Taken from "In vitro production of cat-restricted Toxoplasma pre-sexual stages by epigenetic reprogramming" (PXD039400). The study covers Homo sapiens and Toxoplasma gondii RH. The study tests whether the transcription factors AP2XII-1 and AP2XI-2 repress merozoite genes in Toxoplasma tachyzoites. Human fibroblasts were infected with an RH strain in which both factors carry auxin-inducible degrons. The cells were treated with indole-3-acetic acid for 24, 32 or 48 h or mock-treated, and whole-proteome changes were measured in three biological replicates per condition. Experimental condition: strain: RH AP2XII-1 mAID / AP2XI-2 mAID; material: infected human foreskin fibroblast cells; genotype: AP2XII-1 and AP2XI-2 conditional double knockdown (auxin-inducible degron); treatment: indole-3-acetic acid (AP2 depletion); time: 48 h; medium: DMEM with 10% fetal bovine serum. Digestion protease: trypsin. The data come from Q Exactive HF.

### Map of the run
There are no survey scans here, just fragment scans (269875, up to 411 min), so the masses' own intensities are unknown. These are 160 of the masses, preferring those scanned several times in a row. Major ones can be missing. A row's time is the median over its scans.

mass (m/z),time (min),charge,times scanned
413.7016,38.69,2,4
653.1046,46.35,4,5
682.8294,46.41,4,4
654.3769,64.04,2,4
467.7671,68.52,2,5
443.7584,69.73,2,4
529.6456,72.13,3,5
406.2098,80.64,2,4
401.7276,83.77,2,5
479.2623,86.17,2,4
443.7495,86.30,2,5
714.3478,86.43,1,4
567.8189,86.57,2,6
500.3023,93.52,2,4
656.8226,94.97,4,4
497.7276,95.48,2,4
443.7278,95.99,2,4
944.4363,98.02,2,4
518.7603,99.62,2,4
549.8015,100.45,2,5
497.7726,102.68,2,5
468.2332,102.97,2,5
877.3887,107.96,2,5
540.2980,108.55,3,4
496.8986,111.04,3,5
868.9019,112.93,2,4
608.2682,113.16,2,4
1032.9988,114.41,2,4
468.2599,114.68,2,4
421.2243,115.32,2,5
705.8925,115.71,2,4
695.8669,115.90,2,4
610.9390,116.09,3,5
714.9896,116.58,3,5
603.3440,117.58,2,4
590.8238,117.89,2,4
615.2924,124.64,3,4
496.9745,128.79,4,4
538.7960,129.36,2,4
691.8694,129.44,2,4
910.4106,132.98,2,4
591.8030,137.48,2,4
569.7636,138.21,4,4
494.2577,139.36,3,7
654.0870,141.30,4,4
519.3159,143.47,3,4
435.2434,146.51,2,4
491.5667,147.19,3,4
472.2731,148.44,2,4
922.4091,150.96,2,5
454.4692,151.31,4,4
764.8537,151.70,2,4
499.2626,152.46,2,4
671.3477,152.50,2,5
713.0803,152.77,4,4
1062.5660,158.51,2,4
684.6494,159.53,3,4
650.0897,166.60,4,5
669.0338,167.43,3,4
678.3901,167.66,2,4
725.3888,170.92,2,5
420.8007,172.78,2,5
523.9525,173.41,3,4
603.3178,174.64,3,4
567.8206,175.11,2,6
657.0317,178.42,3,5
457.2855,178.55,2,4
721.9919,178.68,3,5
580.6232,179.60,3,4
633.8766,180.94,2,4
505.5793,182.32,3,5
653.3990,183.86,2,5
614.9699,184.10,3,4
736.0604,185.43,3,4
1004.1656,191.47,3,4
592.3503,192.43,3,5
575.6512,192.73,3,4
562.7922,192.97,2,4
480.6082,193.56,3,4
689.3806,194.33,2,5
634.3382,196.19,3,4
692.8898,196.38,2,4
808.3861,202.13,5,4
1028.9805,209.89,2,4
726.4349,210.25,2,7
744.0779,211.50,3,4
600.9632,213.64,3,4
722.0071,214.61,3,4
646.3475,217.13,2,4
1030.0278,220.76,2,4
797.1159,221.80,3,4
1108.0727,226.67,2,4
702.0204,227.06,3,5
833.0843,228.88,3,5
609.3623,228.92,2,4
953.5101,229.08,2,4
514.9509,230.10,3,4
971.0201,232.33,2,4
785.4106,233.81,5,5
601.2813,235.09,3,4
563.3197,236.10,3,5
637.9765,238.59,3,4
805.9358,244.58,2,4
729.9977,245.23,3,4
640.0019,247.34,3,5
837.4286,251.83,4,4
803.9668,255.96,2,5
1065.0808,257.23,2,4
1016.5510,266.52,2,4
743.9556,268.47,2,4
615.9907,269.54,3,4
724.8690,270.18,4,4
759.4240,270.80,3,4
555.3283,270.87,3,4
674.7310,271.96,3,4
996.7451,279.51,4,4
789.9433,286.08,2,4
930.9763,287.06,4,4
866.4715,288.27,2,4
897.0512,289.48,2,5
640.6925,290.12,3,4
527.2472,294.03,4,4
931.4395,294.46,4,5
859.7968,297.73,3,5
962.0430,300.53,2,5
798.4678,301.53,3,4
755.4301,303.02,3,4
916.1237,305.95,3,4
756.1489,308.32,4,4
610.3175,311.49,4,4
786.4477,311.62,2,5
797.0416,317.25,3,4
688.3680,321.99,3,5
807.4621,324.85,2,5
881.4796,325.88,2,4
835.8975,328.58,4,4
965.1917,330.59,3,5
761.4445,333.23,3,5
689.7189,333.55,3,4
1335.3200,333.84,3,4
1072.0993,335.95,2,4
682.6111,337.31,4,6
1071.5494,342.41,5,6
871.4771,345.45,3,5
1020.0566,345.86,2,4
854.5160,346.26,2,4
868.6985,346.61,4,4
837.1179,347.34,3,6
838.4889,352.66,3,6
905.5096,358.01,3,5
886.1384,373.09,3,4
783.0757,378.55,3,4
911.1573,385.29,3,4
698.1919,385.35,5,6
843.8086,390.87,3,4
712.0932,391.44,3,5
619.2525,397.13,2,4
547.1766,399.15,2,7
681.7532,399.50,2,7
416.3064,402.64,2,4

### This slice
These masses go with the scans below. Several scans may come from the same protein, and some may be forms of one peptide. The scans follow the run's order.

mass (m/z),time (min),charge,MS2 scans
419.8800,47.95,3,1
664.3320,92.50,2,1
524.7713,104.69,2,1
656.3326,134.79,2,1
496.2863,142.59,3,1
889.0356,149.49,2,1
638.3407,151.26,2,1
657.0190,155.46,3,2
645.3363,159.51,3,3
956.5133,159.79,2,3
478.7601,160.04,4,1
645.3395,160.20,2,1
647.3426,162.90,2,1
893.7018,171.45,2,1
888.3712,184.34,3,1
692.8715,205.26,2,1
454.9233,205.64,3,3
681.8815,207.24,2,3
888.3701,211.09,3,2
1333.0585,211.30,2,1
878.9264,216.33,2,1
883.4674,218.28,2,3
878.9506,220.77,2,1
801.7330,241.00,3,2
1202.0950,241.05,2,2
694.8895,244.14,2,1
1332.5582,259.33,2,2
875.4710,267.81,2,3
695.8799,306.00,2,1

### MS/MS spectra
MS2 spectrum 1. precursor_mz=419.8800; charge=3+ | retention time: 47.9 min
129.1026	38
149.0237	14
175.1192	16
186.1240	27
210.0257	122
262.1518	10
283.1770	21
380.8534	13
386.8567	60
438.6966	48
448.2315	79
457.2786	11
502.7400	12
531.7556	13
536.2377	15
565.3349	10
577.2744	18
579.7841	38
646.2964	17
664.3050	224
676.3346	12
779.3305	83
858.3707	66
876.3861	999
Leading candidate: VPGKPDSEWSR
ID confidence: almost certain
Protein: L-lactate dehydrogenase (BN1205_023290, A0A0F7UY31, Toxoplasma gondii)
What each peak is: 175.12 -> y1, 186.12 -> GK internal, 262.15 -> y2, 283.18 -> PGK internal, 386.86 -> y10^3, 438.70 -> y7^2, 448.23 -> y3, 502.74 -> y8^2, 577.27 -> y4, 579.78 -> y10^2, 646.30 -> y5-H2O, 664.31 -> y5, 779.33 -> y6, 858.37 -> y7-H2O, 876.39 -> y7

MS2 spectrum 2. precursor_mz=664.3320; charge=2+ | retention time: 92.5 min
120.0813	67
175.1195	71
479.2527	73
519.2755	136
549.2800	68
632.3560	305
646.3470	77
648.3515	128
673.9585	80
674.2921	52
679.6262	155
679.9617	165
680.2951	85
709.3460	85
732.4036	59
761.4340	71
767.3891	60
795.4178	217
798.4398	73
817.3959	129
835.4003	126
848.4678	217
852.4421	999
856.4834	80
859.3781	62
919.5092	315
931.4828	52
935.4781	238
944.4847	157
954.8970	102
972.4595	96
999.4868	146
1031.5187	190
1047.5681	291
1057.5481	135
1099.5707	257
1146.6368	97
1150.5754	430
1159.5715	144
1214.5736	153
Leading candidate: IGGTM(ox)GYLC(cam)ALR
ID confidence: almost certain
Protein: L-lactate dehydrogenase (BN1205_023290, A0A0F7UY31, Toxoplasma gondii)
What each peak is: 175.12 -> y1, 519.28 -> y4, 632.36 -> y5, 795.42 -> y6, 835.40 -> y7-NH3, 852.44 -> y7, 935.48 -> y8-CH4SO, 999.49 -> y8, 1150.58 -> y11-CH4SO, 1214.57 -> y11

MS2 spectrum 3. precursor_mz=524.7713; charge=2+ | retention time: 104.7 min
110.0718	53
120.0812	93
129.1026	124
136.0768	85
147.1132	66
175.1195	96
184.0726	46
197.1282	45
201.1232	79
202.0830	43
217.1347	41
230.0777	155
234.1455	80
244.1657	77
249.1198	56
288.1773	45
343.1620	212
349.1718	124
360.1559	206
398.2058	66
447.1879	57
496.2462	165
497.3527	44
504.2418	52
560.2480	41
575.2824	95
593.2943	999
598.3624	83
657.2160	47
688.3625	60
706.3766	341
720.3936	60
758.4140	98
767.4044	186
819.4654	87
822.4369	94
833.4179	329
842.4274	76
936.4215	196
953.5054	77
Leading candidate: NDLLPFN(deam)SK
ID confidence: almost certain
Protein: L-lactate dehydrogenase (BN1205_023290, A0A0F7UY31, Toxoplasma gondii)
What each peak is: 120.08 -> F immonium, 129.10 -> y1-H2O, 147.11 -> y1, 202.08 -> a2, 230.08 -> b2, 234.15 -> y2, 343.16 -> b3, 349.17 -> y3, 360.16 -> PFN(deam) internal, 447.19 -> PFN(deam)S internal, 496.25 -> y4, 575.28 -> y5-H2O, 593.29 -> y5, 688.36 -> y6-H2O, 706.38 -> y6, 819.47 -> y7

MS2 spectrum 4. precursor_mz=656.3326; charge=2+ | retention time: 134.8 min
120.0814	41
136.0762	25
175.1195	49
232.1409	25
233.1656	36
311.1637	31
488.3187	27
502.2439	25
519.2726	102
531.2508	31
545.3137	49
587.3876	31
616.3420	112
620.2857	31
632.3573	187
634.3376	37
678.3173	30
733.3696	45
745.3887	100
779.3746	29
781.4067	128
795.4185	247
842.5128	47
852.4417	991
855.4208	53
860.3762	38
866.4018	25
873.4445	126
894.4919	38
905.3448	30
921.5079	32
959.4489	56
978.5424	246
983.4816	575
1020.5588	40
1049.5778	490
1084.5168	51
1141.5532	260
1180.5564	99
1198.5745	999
Against scan 2, the neutral mass is about 16.00 Da lighter. The peaks in common include that scan's y1, y4, y5, y6 and y7. Moved by the same mass: that scan's y8 to 983.48, y11 to 1198.57.
Leading candidate: IGGTMGYLC(cam)ALR
ID confidence: almost certain
Protein: L-lactate dehydrogenase (BN1205_023290, A0A0F7UY31, Toxoplasma gondii)
What each peak is: 136.08 -> Y immonium, 175.12 -> y1, 502.24 -> y4-NH3, 519.27 -> y4, 632.36 -> y5, 795.42 -> y6, 852.44 -> y7, 983.48 -> y8, 1141.55 -> y10, 1180.56 -> y11-H2O, 1198.57 -> y11

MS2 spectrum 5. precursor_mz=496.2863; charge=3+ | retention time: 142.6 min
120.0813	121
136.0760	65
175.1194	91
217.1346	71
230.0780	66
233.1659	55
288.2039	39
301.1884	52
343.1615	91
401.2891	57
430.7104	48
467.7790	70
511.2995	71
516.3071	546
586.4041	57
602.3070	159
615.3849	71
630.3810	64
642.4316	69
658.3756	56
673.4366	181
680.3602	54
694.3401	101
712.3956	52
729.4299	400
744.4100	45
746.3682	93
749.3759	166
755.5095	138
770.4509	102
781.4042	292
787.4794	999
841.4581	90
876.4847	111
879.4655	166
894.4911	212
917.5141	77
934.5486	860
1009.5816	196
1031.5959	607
Against scan 3, the neutral mass is about 438.31 Da heavier. Recurring here: scan 3's b2 and b3. Moved by the same mass: that scan's y3 to 787.48 (y6 here), y4 to 934.55 (y7 here), y5 to 1031.60 (y8 here).
Leading candidate: NDLLPFNSK(cam)IIR
ID confidence: highly likely
Protein: L-lactate dehydrogenase (BN1205_023290, A0A0F7UY31, Toxoplasma gondii)
What each peak is: 120.08 -> F immonium, 175.12 -> y1, 230.08 -> b2, 288.20 -> y2, 343.16 -> b3, 401.29 -> y3, 467.78 -> y7^2, 516.31 -> y8^2, 586.40 -> y4, 673.44 -> y5, 744.41 -> PFNSK(cam)I internal, 770.45 -> y6-NH3, 787.48 -> y6, 917.51 -> y7-NH3, 934.55 -> y7, 1031.60 -> y8

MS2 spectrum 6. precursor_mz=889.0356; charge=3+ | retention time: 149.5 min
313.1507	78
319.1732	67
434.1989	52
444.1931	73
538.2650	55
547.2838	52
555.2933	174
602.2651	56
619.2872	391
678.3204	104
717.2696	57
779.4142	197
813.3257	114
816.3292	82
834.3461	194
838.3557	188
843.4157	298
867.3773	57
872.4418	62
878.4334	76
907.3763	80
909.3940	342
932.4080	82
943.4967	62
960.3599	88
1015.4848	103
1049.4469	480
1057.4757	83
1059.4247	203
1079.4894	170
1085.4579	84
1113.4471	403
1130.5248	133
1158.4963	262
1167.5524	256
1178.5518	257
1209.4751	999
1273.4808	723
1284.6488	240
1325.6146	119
Leading candidate: VMC(cam)EASGVPTNMIC(cam)GM(ox)AC(cam)MLDSGR with an M+2 precursor
ID confidence: about even
Alternative assignments: VMC(cam)EASGVPTN(deam)MIC(cam)GM(ox)AC(cam)MLDSGR with an M+1 precursor - less likely
The 1 Da shift has two readings: isotope or deamidation.
Protein: L-lactate dehydrogenase (BN1205_023290, A0A0F7UY31, Toxoplasma gondii)
What each peak is, assuming the first: 313.15 -> PTN internal, 319.17 -> y3, 434.20 -> y4, 444.19 -> PTNM internal, 547.28 -> y5, 678.32 -> y6, 717.27 -> b7-H2O, 816.33 -> y14^2, 834.35 -> b8, 838.36 -> y7, 909.39 -> y8, 1049.45 -> y10-CH4SO, 1113.45 -> y10, 1209.48 -> y11-CH4SO, 1273.48 -> y11

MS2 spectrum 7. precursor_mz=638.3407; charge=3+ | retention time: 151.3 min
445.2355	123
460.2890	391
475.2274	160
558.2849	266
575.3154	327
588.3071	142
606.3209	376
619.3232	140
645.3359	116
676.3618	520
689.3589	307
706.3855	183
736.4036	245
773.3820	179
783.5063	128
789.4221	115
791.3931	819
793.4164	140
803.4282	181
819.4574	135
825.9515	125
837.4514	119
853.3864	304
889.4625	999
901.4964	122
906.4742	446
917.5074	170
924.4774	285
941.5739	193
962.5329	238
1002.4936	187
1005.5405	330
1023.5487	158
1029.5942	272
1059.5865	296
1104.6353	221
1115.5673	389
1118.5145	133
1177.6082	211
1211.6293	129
Leading candidate: ALDLSHVTSVVDTN(deam)VSVR
ID confidence: highly likely
Protein: L-lactate dehydrogenase (BN1205_023290, A0A0F7UY31, Toxoplasma gondii)
What each peak is: 460.29 -> y4, 558.28 -> y5-NH3, 575.32 -> y5, 619.32 -> b12^2, 676.36 -> y6, 736.40 -> b7, 773.38 -> y7-H2O, 791.39 -> y7, 837.45 -> b8, 906.47 -> b9-H2O, 924.48 -> b9, 1005.54 -> b10-H2O, 1023.55 -> b10, 1177.61 -> y11

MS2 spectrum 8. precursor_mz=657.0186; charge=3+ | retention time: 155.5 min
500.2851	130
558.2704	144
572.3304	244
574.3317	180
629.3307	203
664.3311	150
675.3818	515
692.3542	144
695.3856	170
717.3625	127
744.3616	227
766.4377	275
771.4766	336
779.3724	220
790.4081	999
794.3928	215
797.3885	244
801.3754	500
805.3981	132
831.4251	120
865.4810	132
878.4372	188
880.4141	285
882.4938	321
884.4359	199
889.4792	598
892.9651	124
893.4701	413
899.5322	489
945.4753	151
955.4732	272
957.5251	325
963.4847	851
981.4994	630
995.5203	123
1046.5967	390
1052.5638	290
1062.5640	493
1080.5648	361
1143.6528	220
Leading candidate: ALDLSH(cam)VTSVVDTNVSVR
ID confidence: less likely
Protein: L-lactate dehydrogenase (BN1205_023290, A0A0F7UY31, Toxoplasma gondii), if the peptide is right
What each peak is: 574.33 -> y5, 675.38 -> y6, 790.41 -> y7, 889.48 -> y8, 892.97 -> y16^2, 963.48 -> b9-H2O, 981.50 -> b9, 1062.56 -> b10-H2O, 1080.56 -> b10

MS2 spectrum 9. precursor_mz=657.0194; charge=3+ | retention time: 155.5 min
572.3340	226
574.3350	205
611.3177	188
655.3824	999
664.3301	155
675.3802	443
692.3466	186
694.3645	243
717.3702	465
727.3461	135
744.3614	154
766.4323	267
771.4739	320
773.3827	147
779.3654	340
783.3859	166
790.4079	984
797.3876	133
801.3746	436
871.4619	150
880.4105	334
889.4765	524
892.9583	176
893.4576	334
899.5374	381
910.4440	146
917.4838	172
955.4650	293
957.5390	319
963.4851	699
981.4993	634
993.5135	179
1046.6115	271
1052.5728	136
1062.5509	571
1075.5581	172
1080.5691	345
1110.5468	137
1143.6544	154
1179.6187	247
Leading candidate: ALDLSH(cam)VTSVVDTNVSVR
ID confidence: less likely
Protein: L-lactate dehydrogenase (BN1205_023290, A0A0F7UY31, Toxoplasma gondii), if the peptide is right
What each peak is: 574.34 -> y5, 675.38 -> y6, 694.36 -> b6, 773.38 -> y7-NH3, 790.41 -> y7, 871.46 -> y8-H2O, 889.48 -> y8, 892.96 -> y16^2, 893.46 -> y16^2 M+1, 963.49 -> b9-H2O, 981.50 -> b9, 1052.57 -> a10, 1062.55 -> b10-H2O, 1075.56 -> y10, 1080.57 -> b10, 1179.62 -> b11

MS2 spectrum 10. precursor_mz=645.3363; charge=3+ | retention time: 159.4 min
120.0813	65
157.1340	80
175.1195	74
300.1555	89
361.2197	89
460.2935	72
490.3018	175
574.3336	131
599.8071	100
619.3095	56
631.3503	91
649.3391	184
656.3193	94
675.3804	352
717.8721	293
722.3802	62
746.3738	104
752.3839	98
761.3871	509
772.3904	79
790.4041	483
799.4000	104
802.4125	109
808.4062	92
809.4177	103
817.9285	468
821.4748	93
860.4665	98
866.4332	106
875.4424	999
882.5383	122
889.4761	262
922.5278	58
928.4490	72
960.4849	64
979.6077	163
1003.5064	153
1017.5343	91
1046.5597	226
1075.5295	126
Leading candidate: unassigned

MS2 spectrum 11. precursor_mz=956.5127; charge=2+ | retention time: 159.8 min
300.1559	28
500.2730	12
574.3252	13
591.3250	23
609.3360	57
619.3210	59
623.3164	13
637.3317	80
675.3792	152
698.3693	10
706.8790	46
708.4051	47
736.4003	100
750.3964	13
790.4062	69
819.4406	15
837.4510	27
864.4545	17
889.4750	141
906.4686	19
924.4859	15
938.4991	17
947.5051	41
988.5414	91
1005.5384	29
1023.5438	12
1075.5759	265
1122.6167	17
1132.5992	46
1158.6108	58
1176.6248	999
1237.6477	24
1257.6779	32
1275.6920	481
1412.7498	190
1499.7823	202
Relative to scan 7, this peptide measures about 0.99 Da lighter. Shared peaks include scan 7's b7, b8, b9, b10 and b12^2. Moved by the same mass: that scan's y6 to 675.38, y7 to 790.41, y11 to 1176.62.
Leading candidate: ALDLSHVTSVVDTNVSVR
ID confidence: almost certain
Protein: L-lactate dehydrogenase (BN1205_023290, A0A0F7UY31, Toxoplasma gondii)
What each peak is: 300.16 -> b3, 500.27 -> b5, 609.34 -> a6, 619.32 -> b12^2, 637.33 -> b6, 675.38 -> y6, 698.37 -> y13-NH3^2, 706.88 -> y13^2, 708.41 -> a7, 736.40 -> b7, 750.40 -> y14^2, 790.41 -> y7, 819.44 -> b8-H2O, 837.45 -> b8, 864.45 -> y16^2, 889.48 -> y8, 906.47 -> b9-H2O, 924.49 -> b9, 947.51 -> prec-H2O^2, 988.54 -> y9, 1005.54 -> b10-H2O, 1023.54 -> b10, 1075.58 -> y10, 1122.62 -> b11, 1158.61 -> y11-H2O, 1176.62 -> y11, 1237.65 -> b12, 1257.68 -> y12-H2O, 1275.69 -> y12, 1412.75 -> y13, 1499.78 -> y14

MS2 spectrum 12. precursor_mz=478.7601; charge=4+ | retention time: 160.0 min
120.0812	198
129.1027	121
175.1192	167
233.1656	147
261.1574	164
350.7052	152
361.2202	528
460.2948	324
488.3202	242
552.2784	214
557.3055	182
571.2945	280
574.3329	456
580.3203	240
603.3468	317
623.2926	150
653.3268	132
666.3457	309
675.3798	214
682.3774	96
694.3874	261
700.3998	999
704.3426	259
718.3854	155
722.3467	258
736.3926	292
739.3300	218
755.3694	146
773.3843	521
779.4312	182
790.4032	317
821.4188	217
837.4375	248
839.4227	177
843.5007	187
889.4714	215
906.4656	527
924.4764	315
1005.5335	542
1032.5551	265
Same neutral mass as scan 11, in a different charge state and at about the same time. Recurring here: that scan's b7, b8, b9, y6, y7 and y8.
Leading candidate: ALDLSHVTSVVDTNVSVR
ID confidence: almost certain
Protein: L-lactate dehydrogenase (BN1205_023290, A0A0F7UY31, Toxoplasma gondii)
What each peak is: 175.12 -> y1, 361.22 -> y3, 460.29 -> y4, 557.31 -> y5-NH3, 574.33 -> y5, 675.38 -> y6, 718.39 -> b7-H2O, 736.39 -> b7, 773.38 -> y7-NH3, 790.40 -> y7, 837.44 -> b8, 889.47 -> y8, 906.47 -> b9-H2O, 924.48 -> b9, 1005.53 -> b10-H2O

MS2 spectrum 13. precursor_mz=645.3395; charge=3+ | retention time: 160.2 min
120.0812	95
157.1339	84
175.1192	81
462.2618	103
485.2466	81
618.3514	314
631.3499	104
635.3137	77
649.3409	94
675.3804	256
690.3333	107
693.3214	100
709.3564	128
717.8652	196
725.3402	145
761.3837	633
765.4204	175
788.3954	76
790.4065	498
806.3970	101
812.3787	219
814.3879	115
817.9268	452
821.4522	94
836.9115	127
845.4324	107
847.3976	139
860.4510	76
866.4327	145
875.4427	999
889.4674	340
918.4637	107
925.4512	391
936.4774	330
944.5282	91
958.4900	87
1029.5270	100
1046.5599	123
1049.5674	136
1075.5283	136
Leading candidate: ALDLSHVTSVVDTNVSVR with a sodium ion in place of a proton (+21.982 Da); the site is not settled
ID confidence: about even
Protein: L-lactate dehydrogenase (BN1205_023290, A0A0F7UY31, Toxoplasma gondii), if the peptide is right
What each peak is: 157.13 -> a2, 175.12 -> y1, 649.34 -> y12^2, 675.38 -> y6, 709.36 -> y13-NH3^2, 717.87 -> y13^2, 761.38 -> y14^2, 812.38 -> y7, 817.93 -> y15^2, 866.43 -> y16-H2O^2, 875.44 -> y16^2

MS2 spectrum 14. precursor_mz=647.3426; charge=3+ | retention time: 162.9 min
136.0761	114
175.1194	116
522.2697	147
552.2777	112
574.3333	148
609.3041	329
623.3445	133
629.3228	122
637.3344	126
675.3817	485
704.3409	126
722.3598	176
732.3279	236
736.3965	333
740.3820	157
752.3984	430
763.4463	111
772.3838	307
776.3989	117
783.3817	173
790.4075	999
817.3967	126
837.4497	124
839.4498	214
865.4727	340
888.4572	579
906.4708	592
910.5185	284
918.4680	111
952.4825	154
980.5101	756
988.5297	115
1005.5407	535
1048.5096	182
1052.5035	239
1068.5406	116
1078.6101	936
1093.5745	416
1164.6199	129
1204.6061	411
Leading candidate: ALDLSHVTS(fo)VVDTNVSVR
ID confidence: less likely
Protein: L-lactate dehydrogenase (BN1205_023290, A0A0F7UY31, Toxoplasma gondii), if the peptide is right
What each peak is: 175.12 -> y1, 552.28 -> y10^2, 574.33 -> y5, 637.33 -> b6, 675.38 -> y6, 736.40 -> b7, 772.38 -> y7-H2O, 790.41 -> y7, 837.45 -> b8, 952.48 -> b9, 988.53 -> y9, 1204.61 -> y11

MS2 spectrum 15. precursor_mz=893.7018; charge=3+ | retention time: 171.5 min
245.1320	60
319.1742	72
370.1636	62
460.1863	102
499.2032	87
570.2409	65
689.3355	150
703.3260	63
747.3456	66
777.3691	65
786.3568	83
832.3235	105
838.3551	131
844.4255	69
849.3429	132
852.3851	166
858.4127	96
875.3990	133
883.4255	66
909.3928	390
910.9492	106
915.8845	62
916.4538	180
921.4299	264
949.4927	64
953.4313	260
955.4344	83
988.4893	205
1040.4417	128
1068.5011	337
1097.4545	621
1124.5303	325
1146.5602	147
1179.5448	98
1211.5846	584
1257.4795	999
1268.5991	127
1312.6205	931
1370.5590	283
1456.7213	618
Leading candidate: VM(ox)C(cam)EASGVPTNM(ox)IC(cam)GMAC(cam)MLDSGR
ID confidence: highly likely
Protein: L-lactate dehydrogenase (BN1205_023290, A0A0F7UY31, Toxoplasma gondii)
What each peak is: 319.17 -> y3, 460.19 -> PTNM(ox) internal, 832.32 -> b8-H2O, 838.36 -> y7, 909.39 -> y8, 1040.44 -> y9, 1097.45 -> y10, 1257.48 -> y11, 1370.56 -> y12

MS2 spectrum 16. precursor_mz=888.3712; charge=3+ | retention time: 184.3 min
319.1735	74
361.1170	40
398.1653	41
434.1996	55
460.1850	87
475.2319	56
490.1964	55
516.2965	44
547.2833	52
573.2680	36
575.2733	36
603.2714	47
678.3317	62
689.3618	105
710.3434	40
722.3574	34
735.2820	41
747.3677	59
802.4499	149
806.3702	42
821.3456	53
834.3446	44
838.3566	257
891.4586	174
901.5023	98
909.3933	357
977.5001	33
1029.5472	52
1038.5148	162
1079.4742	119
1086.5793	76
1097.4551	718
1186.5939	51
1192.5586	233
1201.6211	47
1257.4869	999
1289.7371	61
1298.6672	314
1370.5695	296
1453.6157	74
Relative to scan 15, the neutral mass is about 15.99 Da lighter. The peaks in common include scan 15's y3, y7, y8, y10, y11 and y12.
Leading candidate: VMC(cam)EASGVPTNM(ox)IC(cam)GMAC(cam)MLDSGR
ID confidence: highly likely
Protein: L-lactate dehydrogenase (BN1205_023290, A0A0F7UY31, Toxoplasma gondii)
What each peak is: 319.17 -> y3, 361.12 -> C(cam)EA internal, 434.20 -> y4, 460.19 -> PTNM(ox) internal, 547.28 -> y5, 573.27 -> PTNM(ox)I internal, 678.33 -> y6, 735.28 -> b7, 834.34 -> b8, 838.36 -> y7, 909.39 -> y8, 1097.46 -> y10, 1257.49 -> y11, 1370.57 -> y12, 1453.62 -> y13-CH4SO

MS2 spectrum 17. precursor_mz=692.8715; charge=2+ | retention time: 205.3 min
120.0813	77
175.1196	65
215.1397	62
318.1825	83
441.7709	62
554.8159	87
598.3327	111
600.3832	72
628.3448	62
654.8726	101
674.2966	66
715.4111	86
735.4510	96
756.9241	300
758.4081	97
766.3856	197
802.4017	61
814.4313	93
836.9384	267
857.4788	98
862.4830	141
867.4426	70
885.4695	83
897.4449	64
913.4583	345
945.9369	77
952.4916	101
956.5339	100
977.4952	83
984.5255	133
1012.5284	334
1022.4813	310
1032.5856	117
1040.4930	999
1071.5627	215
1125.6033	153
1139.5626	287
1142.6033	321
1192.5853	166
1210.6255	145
Leading candidate: ELADVVLYDVVK, carrying a sodium ion in place of a proton (+21.982 Da) at an undetermined site
ID confidence: highly likely
Protein: L-lactate dehydrogenase (BN1205_023290, A0A0F7UY31, Toxoplasma gondii)
What each peak is: 215.14 -> a2, 628.34 -> y11^2, 758.41 -> y6, 857.48 -> y7, 885.47 -> b8-H2O, 956.53 -> y8, 1022.48 -> b9-H2O, 1040.49 -> b9, 1071.56 -> y9, 1139.56 -> b10, 1142.60 -> y10

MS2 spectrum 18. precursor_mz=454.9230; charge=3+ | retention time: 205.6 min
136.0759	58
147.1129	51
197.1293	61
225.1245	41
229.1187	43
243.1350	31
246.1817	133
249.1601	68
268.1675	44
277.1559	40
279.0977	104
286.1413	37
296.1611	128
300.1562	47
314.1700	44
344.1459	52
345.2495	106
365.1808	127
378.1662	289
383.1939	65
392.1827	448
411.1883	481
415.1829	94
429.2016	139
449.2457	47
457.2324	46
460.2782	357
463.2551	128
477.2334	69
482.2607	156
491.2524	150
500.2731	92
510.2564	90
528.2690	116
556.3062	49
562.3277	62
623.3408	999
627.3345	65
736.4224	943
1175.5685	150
Leading candidate: ELADVVLYDVVK
ID confidence: almost certain
Protein: L-lactate dehydrogenase (BN1205_023290, A0A0F7UY31, Toxoplasma gondii)
What each peak is: 136.08 -> Y immonium, 147.11 -> y1, 225.12 -> b2-H2O, 243.14 -> b2, 246.18 -> y2, 249.16 -> LY-CO internal, 277.16 -> LY internal, 279.10 -> YD internal, 286.14 -> ADV internal, 296.16 -> b3-H2O, 300.16 -> LAD internal, 314.17 -> b3, 345.25 -> y3, 378.17 -> YDV internal, 392.18 -> LYD internal, 411.19 -> b4-H2O, 429.20 -> b4, 449.25 -> prec-NH3^3, 460.28 -> y4, 477.23 -> YDVV internal, 491.25 -> VLYD internal, 500.27 -> a5, 510.26 -> b5-H2O, 528.27 -> b5, 623.34 -> y5, 627.33 -> b6, 736.42 -> y6

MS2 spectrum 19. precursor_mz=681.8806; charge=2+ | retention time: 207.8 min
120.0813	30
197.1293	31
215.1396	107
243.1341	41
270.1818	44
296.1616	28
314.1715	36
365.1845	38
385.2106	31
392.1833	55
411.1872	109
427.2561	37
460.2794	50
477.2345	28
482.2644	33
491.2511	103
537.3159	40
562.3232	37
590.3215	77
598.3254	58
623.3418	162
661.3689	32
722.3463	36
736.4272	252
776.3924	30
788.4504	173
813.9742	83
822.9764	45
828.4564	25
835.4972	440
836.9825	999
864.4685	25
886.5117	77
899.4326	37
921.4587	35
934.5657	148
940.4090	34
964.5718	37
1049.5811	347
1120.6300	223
Same neutral mass as scan 18, in a different charge state, but 2 min later. The peaks in common include that scan's b2, b3, y4, y5 and y6.
Leading candidate: ELADVVLYDVVK
ID confidence: almost certain
Protein: L-lactate dehydrogenase (BN1205_023290, A0A0F7UY31, Toxoplasma gondii)
What each peak is: 215.14 -> a2, 243.13 -> b2, 296.16 -> b3-H2O, 314.17 -> b3, 385.21 -> ADVV internal, 392.18 -> LYD internal, 411.19 -> b4-H2O, 427.26 -> DVVL internal, 460.28 -> y4, 477.23 -> YDVV internal, 491.25 -> VLYD internal, 623.34 -> y5, 736.43 -> y6, 835.50 -> y7, 934.57 -> y8, 1120.63 -> y10

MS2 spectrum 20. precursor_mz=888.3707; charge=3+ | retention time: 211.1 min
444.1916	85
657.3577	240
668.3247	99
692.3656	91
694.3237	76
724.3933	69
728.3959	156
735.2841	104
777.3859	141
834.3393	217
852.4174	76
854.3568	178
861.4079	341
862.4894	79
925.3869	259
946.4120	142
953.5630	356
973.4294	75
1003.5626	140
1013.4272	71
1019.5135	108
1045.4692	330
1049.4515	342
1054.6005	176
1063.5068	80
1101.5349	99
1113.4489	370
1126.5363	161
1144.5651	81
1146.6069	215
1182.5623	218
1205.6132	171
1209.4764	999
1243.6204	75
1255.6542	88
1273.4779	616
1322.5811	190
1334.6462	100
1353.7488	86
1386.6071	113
Leading candidate: VMC(cam)EASGVPTNMIC(cam)GMAC(cam)M(ox)LDSGR
ID confidence: highly likely
Protein: L-lactate dehydrogenase (BN1205_023290, A0A0F7UY31, Toxoplasma gondii)
What each peak is: 444.19 -> PTNM internal, 694.32 -> y6, 735.28 -> b7, 834.34 -> b8, 854.36 -> y7, 925.39 -> y8, 1049.45 -> y10-CH4SO, 1113.45 -> y10, 1209.48 -> y11-CH4SO, 1273.48 -> y11

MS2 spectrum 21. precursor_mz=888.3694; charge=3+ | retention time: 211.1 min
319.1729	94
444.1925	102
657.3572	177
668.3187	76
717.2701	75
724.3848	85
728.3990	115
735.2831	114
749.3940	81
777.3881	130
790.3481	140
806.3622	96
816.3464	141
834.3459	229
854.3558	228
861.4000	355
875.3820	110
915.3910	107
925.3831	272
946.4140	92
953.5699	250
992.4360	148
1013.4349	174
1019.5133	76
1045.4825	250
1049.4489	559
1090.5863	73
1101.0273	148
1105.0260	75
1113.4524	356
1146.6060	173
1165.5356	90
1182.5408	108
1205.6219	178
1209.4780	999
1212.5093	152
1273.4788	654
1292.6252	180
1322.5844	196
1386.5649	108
Same precursor as scan 20 and at about the same time. Recurring here: that scan's b7, b8, y7, y8, y10 and y11.
Leading candidate: VMC(cam)EASGVPTNMIC(cam)GMAC(cam)M(ox)LDSGR
ID confidence: highly likely
Protein: L-lactate dehydrogenase (BN1205_023290, A0A0F7UY31, Toxoplasma gondii)
What each peak is: 319.17 -> y3, 444.19 -> PTNM internal, 717.27 -> b7-H2O, 735.28 -> b7, 790.35 -> y7-CH4SO, 816.35 -> b8-H2O, 834.35 -> b8, 854.36 -> y7, 915.39 -> y16^2, 925.38 -> y8, 992.44 -> y9-CH4SO, 1049.45 -> y10-CH4SO, 1113.45 -> y10, 1209.48 -> y11-CH4SO, 1273.48 -> y11, 1386.56 -> y12

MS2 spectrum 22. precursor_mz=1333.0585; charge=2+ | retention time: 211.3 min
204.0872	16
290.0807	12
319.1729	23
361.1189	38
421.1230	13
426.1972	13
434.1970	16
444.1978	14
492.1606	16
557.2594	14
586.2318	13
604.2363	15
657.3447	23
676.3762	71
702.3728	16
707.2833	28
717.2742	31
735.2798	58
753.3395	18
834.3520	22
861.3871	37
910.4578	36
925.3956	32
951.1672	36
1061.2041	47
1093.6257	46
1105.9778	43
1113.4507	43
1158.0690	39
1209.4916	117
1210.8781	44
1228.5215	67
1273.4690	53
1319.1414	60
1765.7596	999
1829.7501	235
Leading candidate: VMC(cam)EASGVPTNMIC(cam)GMAC(cam)M(ox)LDSGR with an M+2 precursor
ID confidence: more likely than not
Alternative assignments: VMC(cam)EASGVPTNMIC(cam)GM(ox)AC(cam)MLDSGR with an M+2 precursor - less likely
The doubt is over which residue is modified.
Protein: L-lactate dehydrogenase (BN1205_023290, A0A0F7UY31, Toxoplasma gondii)
What each peak is, assuming the first: 319.17 -> y3, 361.12 -> C(cam)EA internal, 421.12 -> MC(cam)E internal, 434.20 -> y4, 492.16 -> MC(cam)EA internal, 707.28 -> a7, 717.27 -> b7-H2O, 735.28 -> b7, 834.35 -> b8, 861.39 -> y8-CH4SO, 925.40 -> y8, 1113.45 -> y10, 1273.47 -> y11, 1765.76 -> y16-CH4SO, 1829.75 -> y16

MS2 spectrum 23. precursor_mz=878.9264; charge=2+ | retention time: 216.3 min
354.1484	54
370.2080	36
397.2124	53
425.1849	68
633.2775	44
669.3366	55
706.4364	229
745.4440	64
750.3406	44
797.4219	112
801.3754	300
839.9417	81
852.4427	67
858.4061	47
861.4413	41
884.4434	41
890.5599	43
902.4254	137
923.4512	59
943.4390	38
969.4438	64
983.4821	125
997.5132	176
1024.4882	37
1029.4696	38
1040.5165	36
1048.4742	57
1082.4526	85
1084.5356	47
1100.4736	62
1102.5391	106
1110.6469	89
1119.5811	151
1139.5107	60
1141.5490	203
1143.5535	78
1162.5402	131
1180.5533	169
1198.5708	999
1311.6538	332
Relative to scan 4, the neutral mass is about 445.19 Da heavier. The peaks in common include that scan's y7, y8, y10 and y11.
Leading candidate: IGSGMIGGTMGYLC(cam)ALR
ID confidence: highly likely
Protein: L-lactate dehydrogenase (BN1205_023290, A0A0F7UY31, Toxoplasma gondii)
What each peak is: 852.44 -> y7, 983.48 -> y8, 1084.54 -> y9, 1141.55 -> y10, 1180.55 -> y11-H2O, 1198.57 -> y11, 1311.65 -> y12

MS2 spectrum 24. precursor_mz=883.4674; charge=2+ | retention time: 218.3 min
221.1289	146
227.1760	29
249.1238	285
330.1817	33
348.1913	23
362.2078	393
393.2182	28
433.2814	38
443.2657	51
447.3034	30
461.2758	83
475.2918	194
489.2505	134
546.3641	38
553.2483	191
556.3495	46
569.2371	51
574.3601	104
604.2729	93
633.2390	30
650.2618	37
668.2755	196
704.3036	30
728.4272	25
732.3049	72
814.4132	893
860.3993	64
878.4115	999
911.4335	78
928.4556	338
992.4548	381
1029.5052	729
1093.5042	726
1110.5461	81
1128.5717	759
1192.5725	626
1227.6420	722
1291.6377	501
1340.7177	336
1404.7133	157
Leading candidate: TFIIVVTNPLDC(cam)M(ox)VK
ID confidence: almost certain
Protein: L-lactate dehydrogenase (BN1205_023290, A0A0F7UY31, Toxoplasma gondii)
What each peak is: 221.13 -> a2, 227.18 -> II internal, 249.12 -> b2, 362.21 -> b3, 393.22 -> y3, 475.29 -> b4, 489.25 -> y4-CH4SO, 546.36 -> a5, 553.25 -> y4, 556.35 -> b5-H2O, 574.36 -> b5, 604.27 -> y5-CH4SO, 633.24 -> PLDC(cam)M(ox) internal, 650.26 -> y5-H2O, 668.28 -> y5, 732.30 -> PLDC(cam)M(ox)V internal, 814.41 -> y7-CH4SO, 860.40 -> y7-H2O, 878.41 -> y7, 928.46 -> y8-CH4SO, 992.45 -> y8, 1029.51 -> y9-CH4SO, 1093.50 -> y9, 1128.57 -> y10-CH4SO, 1192.57 -> y10, 1227.64 -> y11-CH4SO, 1291.64 -> y11, 1340.72 -> y12-CH4SO, 1404.71 -> y12

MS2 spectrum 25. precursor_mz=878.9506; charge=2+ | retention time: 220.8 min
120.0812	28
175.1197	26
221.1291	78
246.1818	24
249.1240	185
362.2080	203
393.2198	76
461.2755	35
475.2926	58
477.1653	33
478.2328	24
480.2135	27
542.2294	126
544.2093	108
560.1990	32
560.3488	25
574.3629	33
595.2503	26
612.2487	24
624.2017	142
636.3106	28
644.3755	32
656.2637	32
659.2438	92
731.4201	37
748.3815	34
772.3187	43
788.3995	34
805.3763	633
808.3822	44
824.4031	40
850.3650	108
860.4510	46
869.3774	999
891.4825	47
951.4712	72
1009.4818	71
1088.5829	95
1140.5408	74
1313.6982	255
Compared with scan 24, the neutral mass is about 9.03 Da lighter. The peaks in common include that scan's b2, b3, b4, b5 and y3. Shifted by that mass: scan 24's y4 to 544.21, y5 to 659.24, y7 to 869.38.
Leading candidate: TFIIVVTNPLDC(triox)M(ox)VK
ID confidence: highly likely
Protein: L-lactate dehydrogenase (BN1205_023290, A0A0F7UY31, Toxoplasma gondii)
What each peak is: 120.08 -> F immonium, 221.13 -> a2, 246.18 -> y2, 249.12 -> b2, 362.21 -> b3, 393.22 -> y3, 475.29 -> b4, 477.17 -> PLDC(triox) internal, 480.21 -> y4-CH4SO, 544.21 -> y4, 574.36 -> b5, 624.20 -> PLDC(triox)M(ox) internal, 659.24 -> y5, 772.32 -> y6, 805.38 -> y7-CH4SO, 869.38 -> y7

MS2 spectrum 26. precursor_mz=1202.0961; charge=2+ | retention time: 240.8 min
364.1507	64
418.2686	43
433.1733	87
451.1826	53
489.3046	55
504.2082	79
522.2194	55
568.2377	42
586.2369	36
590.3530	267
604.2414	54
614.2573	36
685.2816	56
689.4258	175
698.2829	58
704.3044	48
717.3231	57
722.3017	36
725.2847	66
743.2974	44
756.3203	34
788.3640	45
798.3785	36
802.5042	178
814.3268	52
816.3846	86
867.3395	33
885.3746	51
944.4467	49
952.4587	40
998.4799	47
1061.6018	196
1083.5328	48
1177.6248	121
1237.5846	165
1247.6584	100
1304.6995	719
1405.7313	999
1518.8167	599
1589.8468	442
Leading candidate: AEYSYEAALTGADC(cam)VIVTAGLTK
ID confidence: almost certain
Protein: L-lactate dehydrogenase (BN1205_023290, A0A0F7UY31, Toxoplasma gondii)
What each peak is: 364.15 -> b3, 418.27 -> y4, 433.17 -> b4-H2O, 451.18 -> b4, 489.30 -> y5, 590.35 -> y6, 614.26 -> b5, 689.43 -> y7, 725.28 -> b6-H2O, 743.30 -> b6, 802.50 -> y8, 814.33 -> b7, 867.34 -> b8-H2O, 885.37 -> b8, 1061.60 -> y10, 1247.66 -> y12, 1304.70 -> y13, 1405.73 -> y14, 1518.82 -> y15, 1589.85 -> y16

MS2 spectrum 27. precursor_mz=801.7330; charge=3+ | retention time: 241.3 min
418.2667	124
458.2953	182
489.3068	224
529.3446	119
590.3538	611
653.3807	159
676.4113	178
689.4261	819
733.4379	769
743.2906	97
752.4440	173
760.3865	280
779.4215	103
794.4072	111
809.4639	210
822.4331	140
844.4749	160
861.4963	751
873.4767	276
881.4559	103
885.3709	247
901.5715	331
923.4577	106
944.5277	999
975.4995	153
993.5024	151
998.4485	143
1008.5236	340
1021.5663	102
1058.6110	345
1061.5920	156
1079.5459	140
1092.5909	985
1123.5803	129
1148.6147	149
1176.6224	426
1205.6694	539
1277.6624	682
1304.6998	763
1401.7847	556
Same neutral mass as scan 26, in a different charge state and at about the same time. Shared peaks include that scan's b6, b8, y4, y5, y6, y7, y10 and y13.
Leading candidate: AEYSYEAALTGADC(cam)VIVTAGLTK
ID confidence: almost certain
Protein: L-lactate dehydrogenase (BN1205_023290, A0A0F7UY31, Toxoplasma gondii)
What each peak is: 418.27 -> y4, 489.31 -> y5, 590.35 -> y6, 689.43 -> y7, 743.29 -> b6, 822.43 -> y17-NH3^2, 885.37 -> b8, 901.57 -> y9, 998.45 -> b9, 1061.59 -> y10, 1176.62 -> y11, 1304.70 -> y13

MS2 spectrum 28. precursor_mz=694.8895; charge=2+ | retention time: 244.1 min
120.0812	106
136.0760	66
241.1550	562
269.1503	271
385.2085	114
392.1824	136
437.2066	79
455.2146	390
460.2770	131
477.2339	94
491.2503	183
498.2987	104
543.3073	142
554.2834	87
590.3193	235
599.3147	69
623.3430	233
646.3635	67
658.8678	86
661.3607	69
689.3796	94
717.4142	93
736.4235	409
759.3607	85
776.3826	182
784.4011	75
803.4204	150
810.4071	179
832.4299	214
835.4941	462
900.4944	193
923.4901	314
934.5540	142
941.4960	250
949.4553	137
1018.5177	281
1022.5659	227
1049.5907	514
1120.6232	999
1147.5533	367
Against scan 18, the neutral mass is about 26.02 Da heavier. The peaks in common include that scan's y4, y5 and y6. Shifted by that mass: scan 18's b2 to 269.15, b4 to 455.21, b5 to 554.28.
Leading candidate: (+26)-ELADVVLYDVVK
ID confidence: highly likely
Protein: L-lactate dehydrogenase (BN1205_023290, A0A0F7UY31, Toxoplasma gondii)
What each peak is: 136.08 -> Y immonium, 241.16 -> a2, 269.15 -> b2, 385.21 -> ADVV internal, 392.18 -> LYD internal, 437.21 -> b4-H2O, 455.21 -> b4, 460.28 -> y4, 477.23 -> YDVV internal, 491.25 -> VLYD internal, 554.28 -> b5, 623.34 -> y5, 736.42 -> y6, 835.49 -> y7, 934.55 -> y8, 1049.59 -> y9, 1120.62 -> y10

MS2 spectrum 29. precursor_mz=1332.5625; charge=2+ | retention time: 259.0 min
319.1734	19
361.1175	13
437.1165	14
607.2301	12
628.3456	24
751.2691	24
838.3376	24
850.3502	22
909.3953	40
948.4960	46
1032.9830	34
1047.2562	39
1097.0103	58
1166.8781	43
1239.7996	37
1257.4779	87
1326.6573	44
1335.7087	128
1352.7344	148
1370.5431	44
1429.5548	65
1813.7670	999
Leading candidate: VM(ox)C(cam)EASGVPTNMIC(cam)GMAC(cam)MLDSGR with an M+1 precursor
ID confidence: highly likely
Protein: L-lactate dehydrogenase (BN1205_023290, A0A0F7UY31, Toxoplasma gondii)
What each peak is: 319.17 -> y3, 361.12 -> C(cam)EA internal, 437.12 -> M(ox)C(cam)E internal, 607.23 -> b5, 751.27 -> b7, 850.35 -> b8, 909.40 -> y8, 1257.48 -> y11, 1370.54 -> y12, 1813.77 -> y16

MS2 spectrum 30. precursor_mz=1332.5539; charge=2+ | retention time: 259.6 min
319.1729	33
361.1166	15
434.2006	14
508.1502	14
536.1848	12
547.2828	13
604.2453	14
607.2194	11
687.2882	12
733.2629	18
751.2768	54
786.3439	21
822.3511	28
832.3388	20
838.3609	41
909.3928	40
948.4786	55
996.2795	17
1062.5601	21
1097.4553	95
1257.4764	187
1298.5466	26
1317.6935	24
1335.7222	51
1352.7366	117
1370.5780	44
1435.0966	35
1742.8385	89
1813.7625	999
Leading candidate: VM(ox)C(cam)EASGVPTNMIC(cam)GMAC(cam)MLDSGR with an M+1 precursor
ID confidence: almost certain
Protein: L-lactate dehydrogenase (BN1205_023290, A0A0F7UY31, Toxoplasma gondii)
What each peak is: 319.17 -> y3, 361.12 -> C(cam)EA internal, 434.20 -> y4, 508.15 -> M(ox)C(cam)EA internal, 536.18 -> b4, 547.28 -> y5, 607.22 -> b5, 733.26 -> b7-H2O, 751.28 -> b7, 786.34 -> b8-CH4SO, 832.34 -> b8-H2O, 838.36 -> y7, 909.39 -> y8, 1097.46 -> y10, 1257.48 -> y11, 1370.58 -> y12, 1813.76 -> y16

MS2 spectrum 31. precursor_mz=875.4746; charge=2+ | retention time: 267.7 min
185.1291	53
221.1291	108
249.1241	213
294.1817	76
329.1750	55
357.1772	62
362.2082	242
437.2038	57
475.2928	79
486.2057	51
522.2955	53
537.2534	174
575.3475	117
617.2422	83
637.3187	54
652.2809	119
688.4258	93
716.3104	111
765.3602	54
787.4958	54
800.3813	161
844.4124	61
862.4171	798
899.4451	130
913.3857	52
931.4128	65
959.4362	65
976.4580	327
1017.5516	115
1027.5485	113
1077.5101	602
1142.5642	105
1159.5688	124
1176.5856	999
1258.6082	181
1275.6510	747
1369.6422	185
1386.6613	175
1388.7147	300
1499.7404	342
Relative to scan 24, the neutral mass is about 15.99 Da lighter. Shared peaks include that scan's b2, b3 and b4. Moved by the same mass: that scan's y4 to 537.25, y5 to 652.28, y7 to 862.42, y8 to 976.46, y9 to 1077.51.
Leading candidate: TFIIVVTNPLDC(cam)MVK
ID confidence: almost certain
Protein: L-lactate dehydrogenase (BN1205_023290, A0A0F7UY31, Toxoplasma gondii)
What each peak is: 221.13 -> a2, 249.12 -> b2, 362.21 -> b3, 475.29 -> b4, 486.21 -> PLDC(cam) internal, 537.25 -> y4, 617.24 -> PLDC(cam)M internal, 652.28 -> y5, 716.31 -> PLDC(cam)MV internal, 765.36 -> y6, 844.41 -> y7-H2O, 862.42 -> y7, 959.44 -> y8-NH3, 976.46 -> y8, 1077.51 -> y9, 1176.59 -> y10, 1275.65 -> y11
Further peaks fit a co-eluting peptide: IAADVAASEFFLQDDKVYDLDFK, 3+, precursor 874.10. Ions: 185.13 -> b2, 294.18 -> y2, 522.30 -> y4, 637.32 -> y5, 800.38 -> y6, 1027.55 -> y8

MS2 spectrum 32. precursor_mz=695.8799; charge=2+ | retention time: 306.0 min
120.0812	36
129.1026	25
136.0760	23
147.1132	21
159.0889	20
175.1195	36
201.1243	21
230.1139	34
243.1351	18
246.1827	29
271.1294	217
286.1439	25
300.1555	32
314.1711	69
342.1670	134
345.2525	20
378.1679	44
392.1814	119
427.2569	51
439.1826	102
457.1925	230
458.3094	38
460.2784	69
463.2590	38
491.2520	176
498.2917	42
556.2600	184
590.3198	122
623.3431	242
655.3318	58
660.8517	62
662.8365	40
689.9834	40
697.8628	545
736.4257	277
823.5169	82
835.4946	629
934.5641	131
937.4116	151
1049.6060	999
Against scan 18, the neutral mass is about 28.00 Da heavier. Shared peaks include scan 18's y1, y2, y3, y4, y5 and y6. Moved by the same mass: scan 18's b2 to 271.13, b3 to 342.17, b4 to 457.19, b5 to 556.26, b6 to 655.33.
Leading candidate: (fo)-ELADVVLYDVVK
ID confidence: highly likely
Protein: L-lactate dehydrogenase (BN1205_023290, A0A0F7UY31, Toxoplasma gondii)
What each peak is: 129.10 -> y1-H2O, 136.08 -> Y immonium, 147.11 -> y1, 243.14 -> a2, 246.18 -> y2, 271.13 -> b2, 300.16 -> LAD internal, 314.17 -> a3, 342.17 -> b3, 345.25 -> y3, 378.17 -> YDV internal, 392.18 -> LYD internal, 427.26 -> DVVL internal, 439.18 -> b4-H2O, 457.19 -> b4, 460.28 -> y4, 491.25 -> VLYD internal, 556.26 -> b5, 623.34 -> y5, 655.33 -> b6, 736.43 -> y6, 835.49 -> y7, 934.56 -> y8

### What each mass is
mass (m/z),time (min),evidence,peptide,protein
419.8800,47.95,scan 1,VPGKPDSEWSR,L-lactate dehydrogenase (A0A0F7UY31)
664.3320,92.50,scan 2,IGGTM(ox)GYLC(cam)ALR,L-lactate dehydrogenase (A0A0F7UY31)
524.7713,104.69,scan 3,NDLLPFN(deam)SK,L-lactate dehydrogenase (A0A0F7UY31)
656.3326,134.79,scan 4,IGGTMGYLC(cam)ALR,L-lactate dehydrogenase (A0A0F7UY31)
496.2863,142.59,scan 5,NDLLPFNSK(cam)IIR,L-lactate dehydrogenase (A0A0F7UY31)
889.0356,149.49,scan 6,VMC(cam)EASGVPTNMIC(cam)GM(ox)AC(cam)MLDSGR with an M+2 precursor (uncertain),L-lactate dehydrogenase (A0A0F7UY31)
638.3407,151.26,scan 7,ALDLSHVTSVVDTN(deam)VSVR,L-lactate dehydrogenase (A0A0F7UY31)
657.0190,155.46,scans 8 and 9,ALDLSH(cam)VTSVVDTNVSVR (only a guess),"L-lactate dehydrogenase (A0A0F7UY31), if the peptide is right"
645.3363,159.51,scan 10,unlabelled,-
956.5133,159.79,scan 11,ALDLSHVTSVVDTNVSVR,L-lactate dehydrogenase (A0A0F7UY31)
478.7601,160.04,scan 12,ALDLSHVTSVVDTNVSVR,L-lactate dehydrogenase (A0A0F7UY31)
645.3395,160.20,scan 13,ALDLSHVTSVVDTNVSVR + a sodium ion in place of a proton (+21.982 Da) (site open) (only a guess),"L-lactate dehydrogenase (A0A0F7UY31), if the peptide is right"
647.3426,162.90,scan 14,ALDLSHVTS(fo)VVDTNVSVR (only a guess),"L-lactate dehydrogenase (A0A0F7UY31), if the peptide is right"
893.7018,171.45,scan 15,VM(ox)C(cam)EASGVPTNM(ox)IC(cam)GMAC(cam)MLDSGR,L-lactate dehydrogenase (A0A0F7UY31)
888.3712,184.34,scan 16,VMC(cam)EASGVPTNM(ox)IC(cam)GMAC(cam)MLDSGR,L-lactate dehydrogenase (A0A0F7UY31)
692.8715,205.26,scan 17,ELADVVLYDVVK with a sodium ion in place of a proton (+21.982 Da); the site is not settled,L-lactate dehydrogenase (A0A0F7UY31)
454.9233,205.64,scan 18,ELADVVLYDVVK,L-lactate dehydrogenase (A0A0F7UY31)
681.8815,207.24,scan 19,ELADVVLYDVVK,L-lactate dehydrogenase (A0A0F7UY31)
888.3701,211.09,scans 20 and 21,VMC(cam)EASGVPTNMIC(cam)GMAC(cam)M(ox)LDSGR,L-lactate dehydrogenase (A0A0F7UY31)
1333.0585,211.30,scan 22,VMC(cam)EASGVPTNMIC(cam)GMAC(cam)M(ox)LDSGR with an M+2 precursor (site uncertain),L-lactate dehydrogenase (A0A0F7UY31)
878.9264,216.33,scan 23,IGSGMIGGTMGYLC(cam)ALR,L-lactate dehydrogenase (A0A0F7UY31)
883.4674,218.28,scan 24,TFIIVVTNPLDC(cam)M(ox)VK,L-lactate dehydrogenase (A0A0F7UY31)
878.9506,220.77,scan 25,TFIIVVTNPLDC(triox)M(ox)VK,L-lactate dehydrogenase (A0A0F7UY31)
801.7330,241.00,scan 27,AEYSYEAALTGADC(cam)VIVTAGLTK,L-lactate dehydrogenase (A0A0F7UY31)
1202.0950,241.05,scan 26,AEYSYEAALTGADC(cam)VIVTAGLTK,L-lactate dehydrogenase (A0A0F7UY31)
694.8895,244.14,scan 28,(+26)-ELADVVLYDVVK,L-lactate dehydrogenase (A0A0F7UY31)
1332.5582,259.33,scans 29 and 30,VM(ox)C(cam)EASGVPTNMIC(cam)GMAC(cam)MLDSGR with an M+1 precursor,L-lactate dehydrogenase (A0A0F7UY31)
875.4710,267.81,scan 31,TFIIVVTNPLDC(cam)MVK,L-lactate dehydrogenase (A0A0F7UY31)
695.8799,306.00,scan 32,(fo)-ELADVVLYDVVK,L-lactate dehydrogenase (A0A0F7UY31)

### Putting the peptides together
- Scans 1, 2, 3, 4, 5, 6, 7, 11, 12, 15, 16, 17, 18, 19, 20, 21, 22, 23, 24, 25, 26, 27, 28, 29, 30, 31 and 32: 10 peptides of L-lactate dehydrogenase (BN1205_023290, A0A0F7UY31, Toxoplasma gondii). These scans cover residues 15-43, 50-113 and 126-164 of its 329 residues. Scans 8, 9, 13 and 14 may belong here too.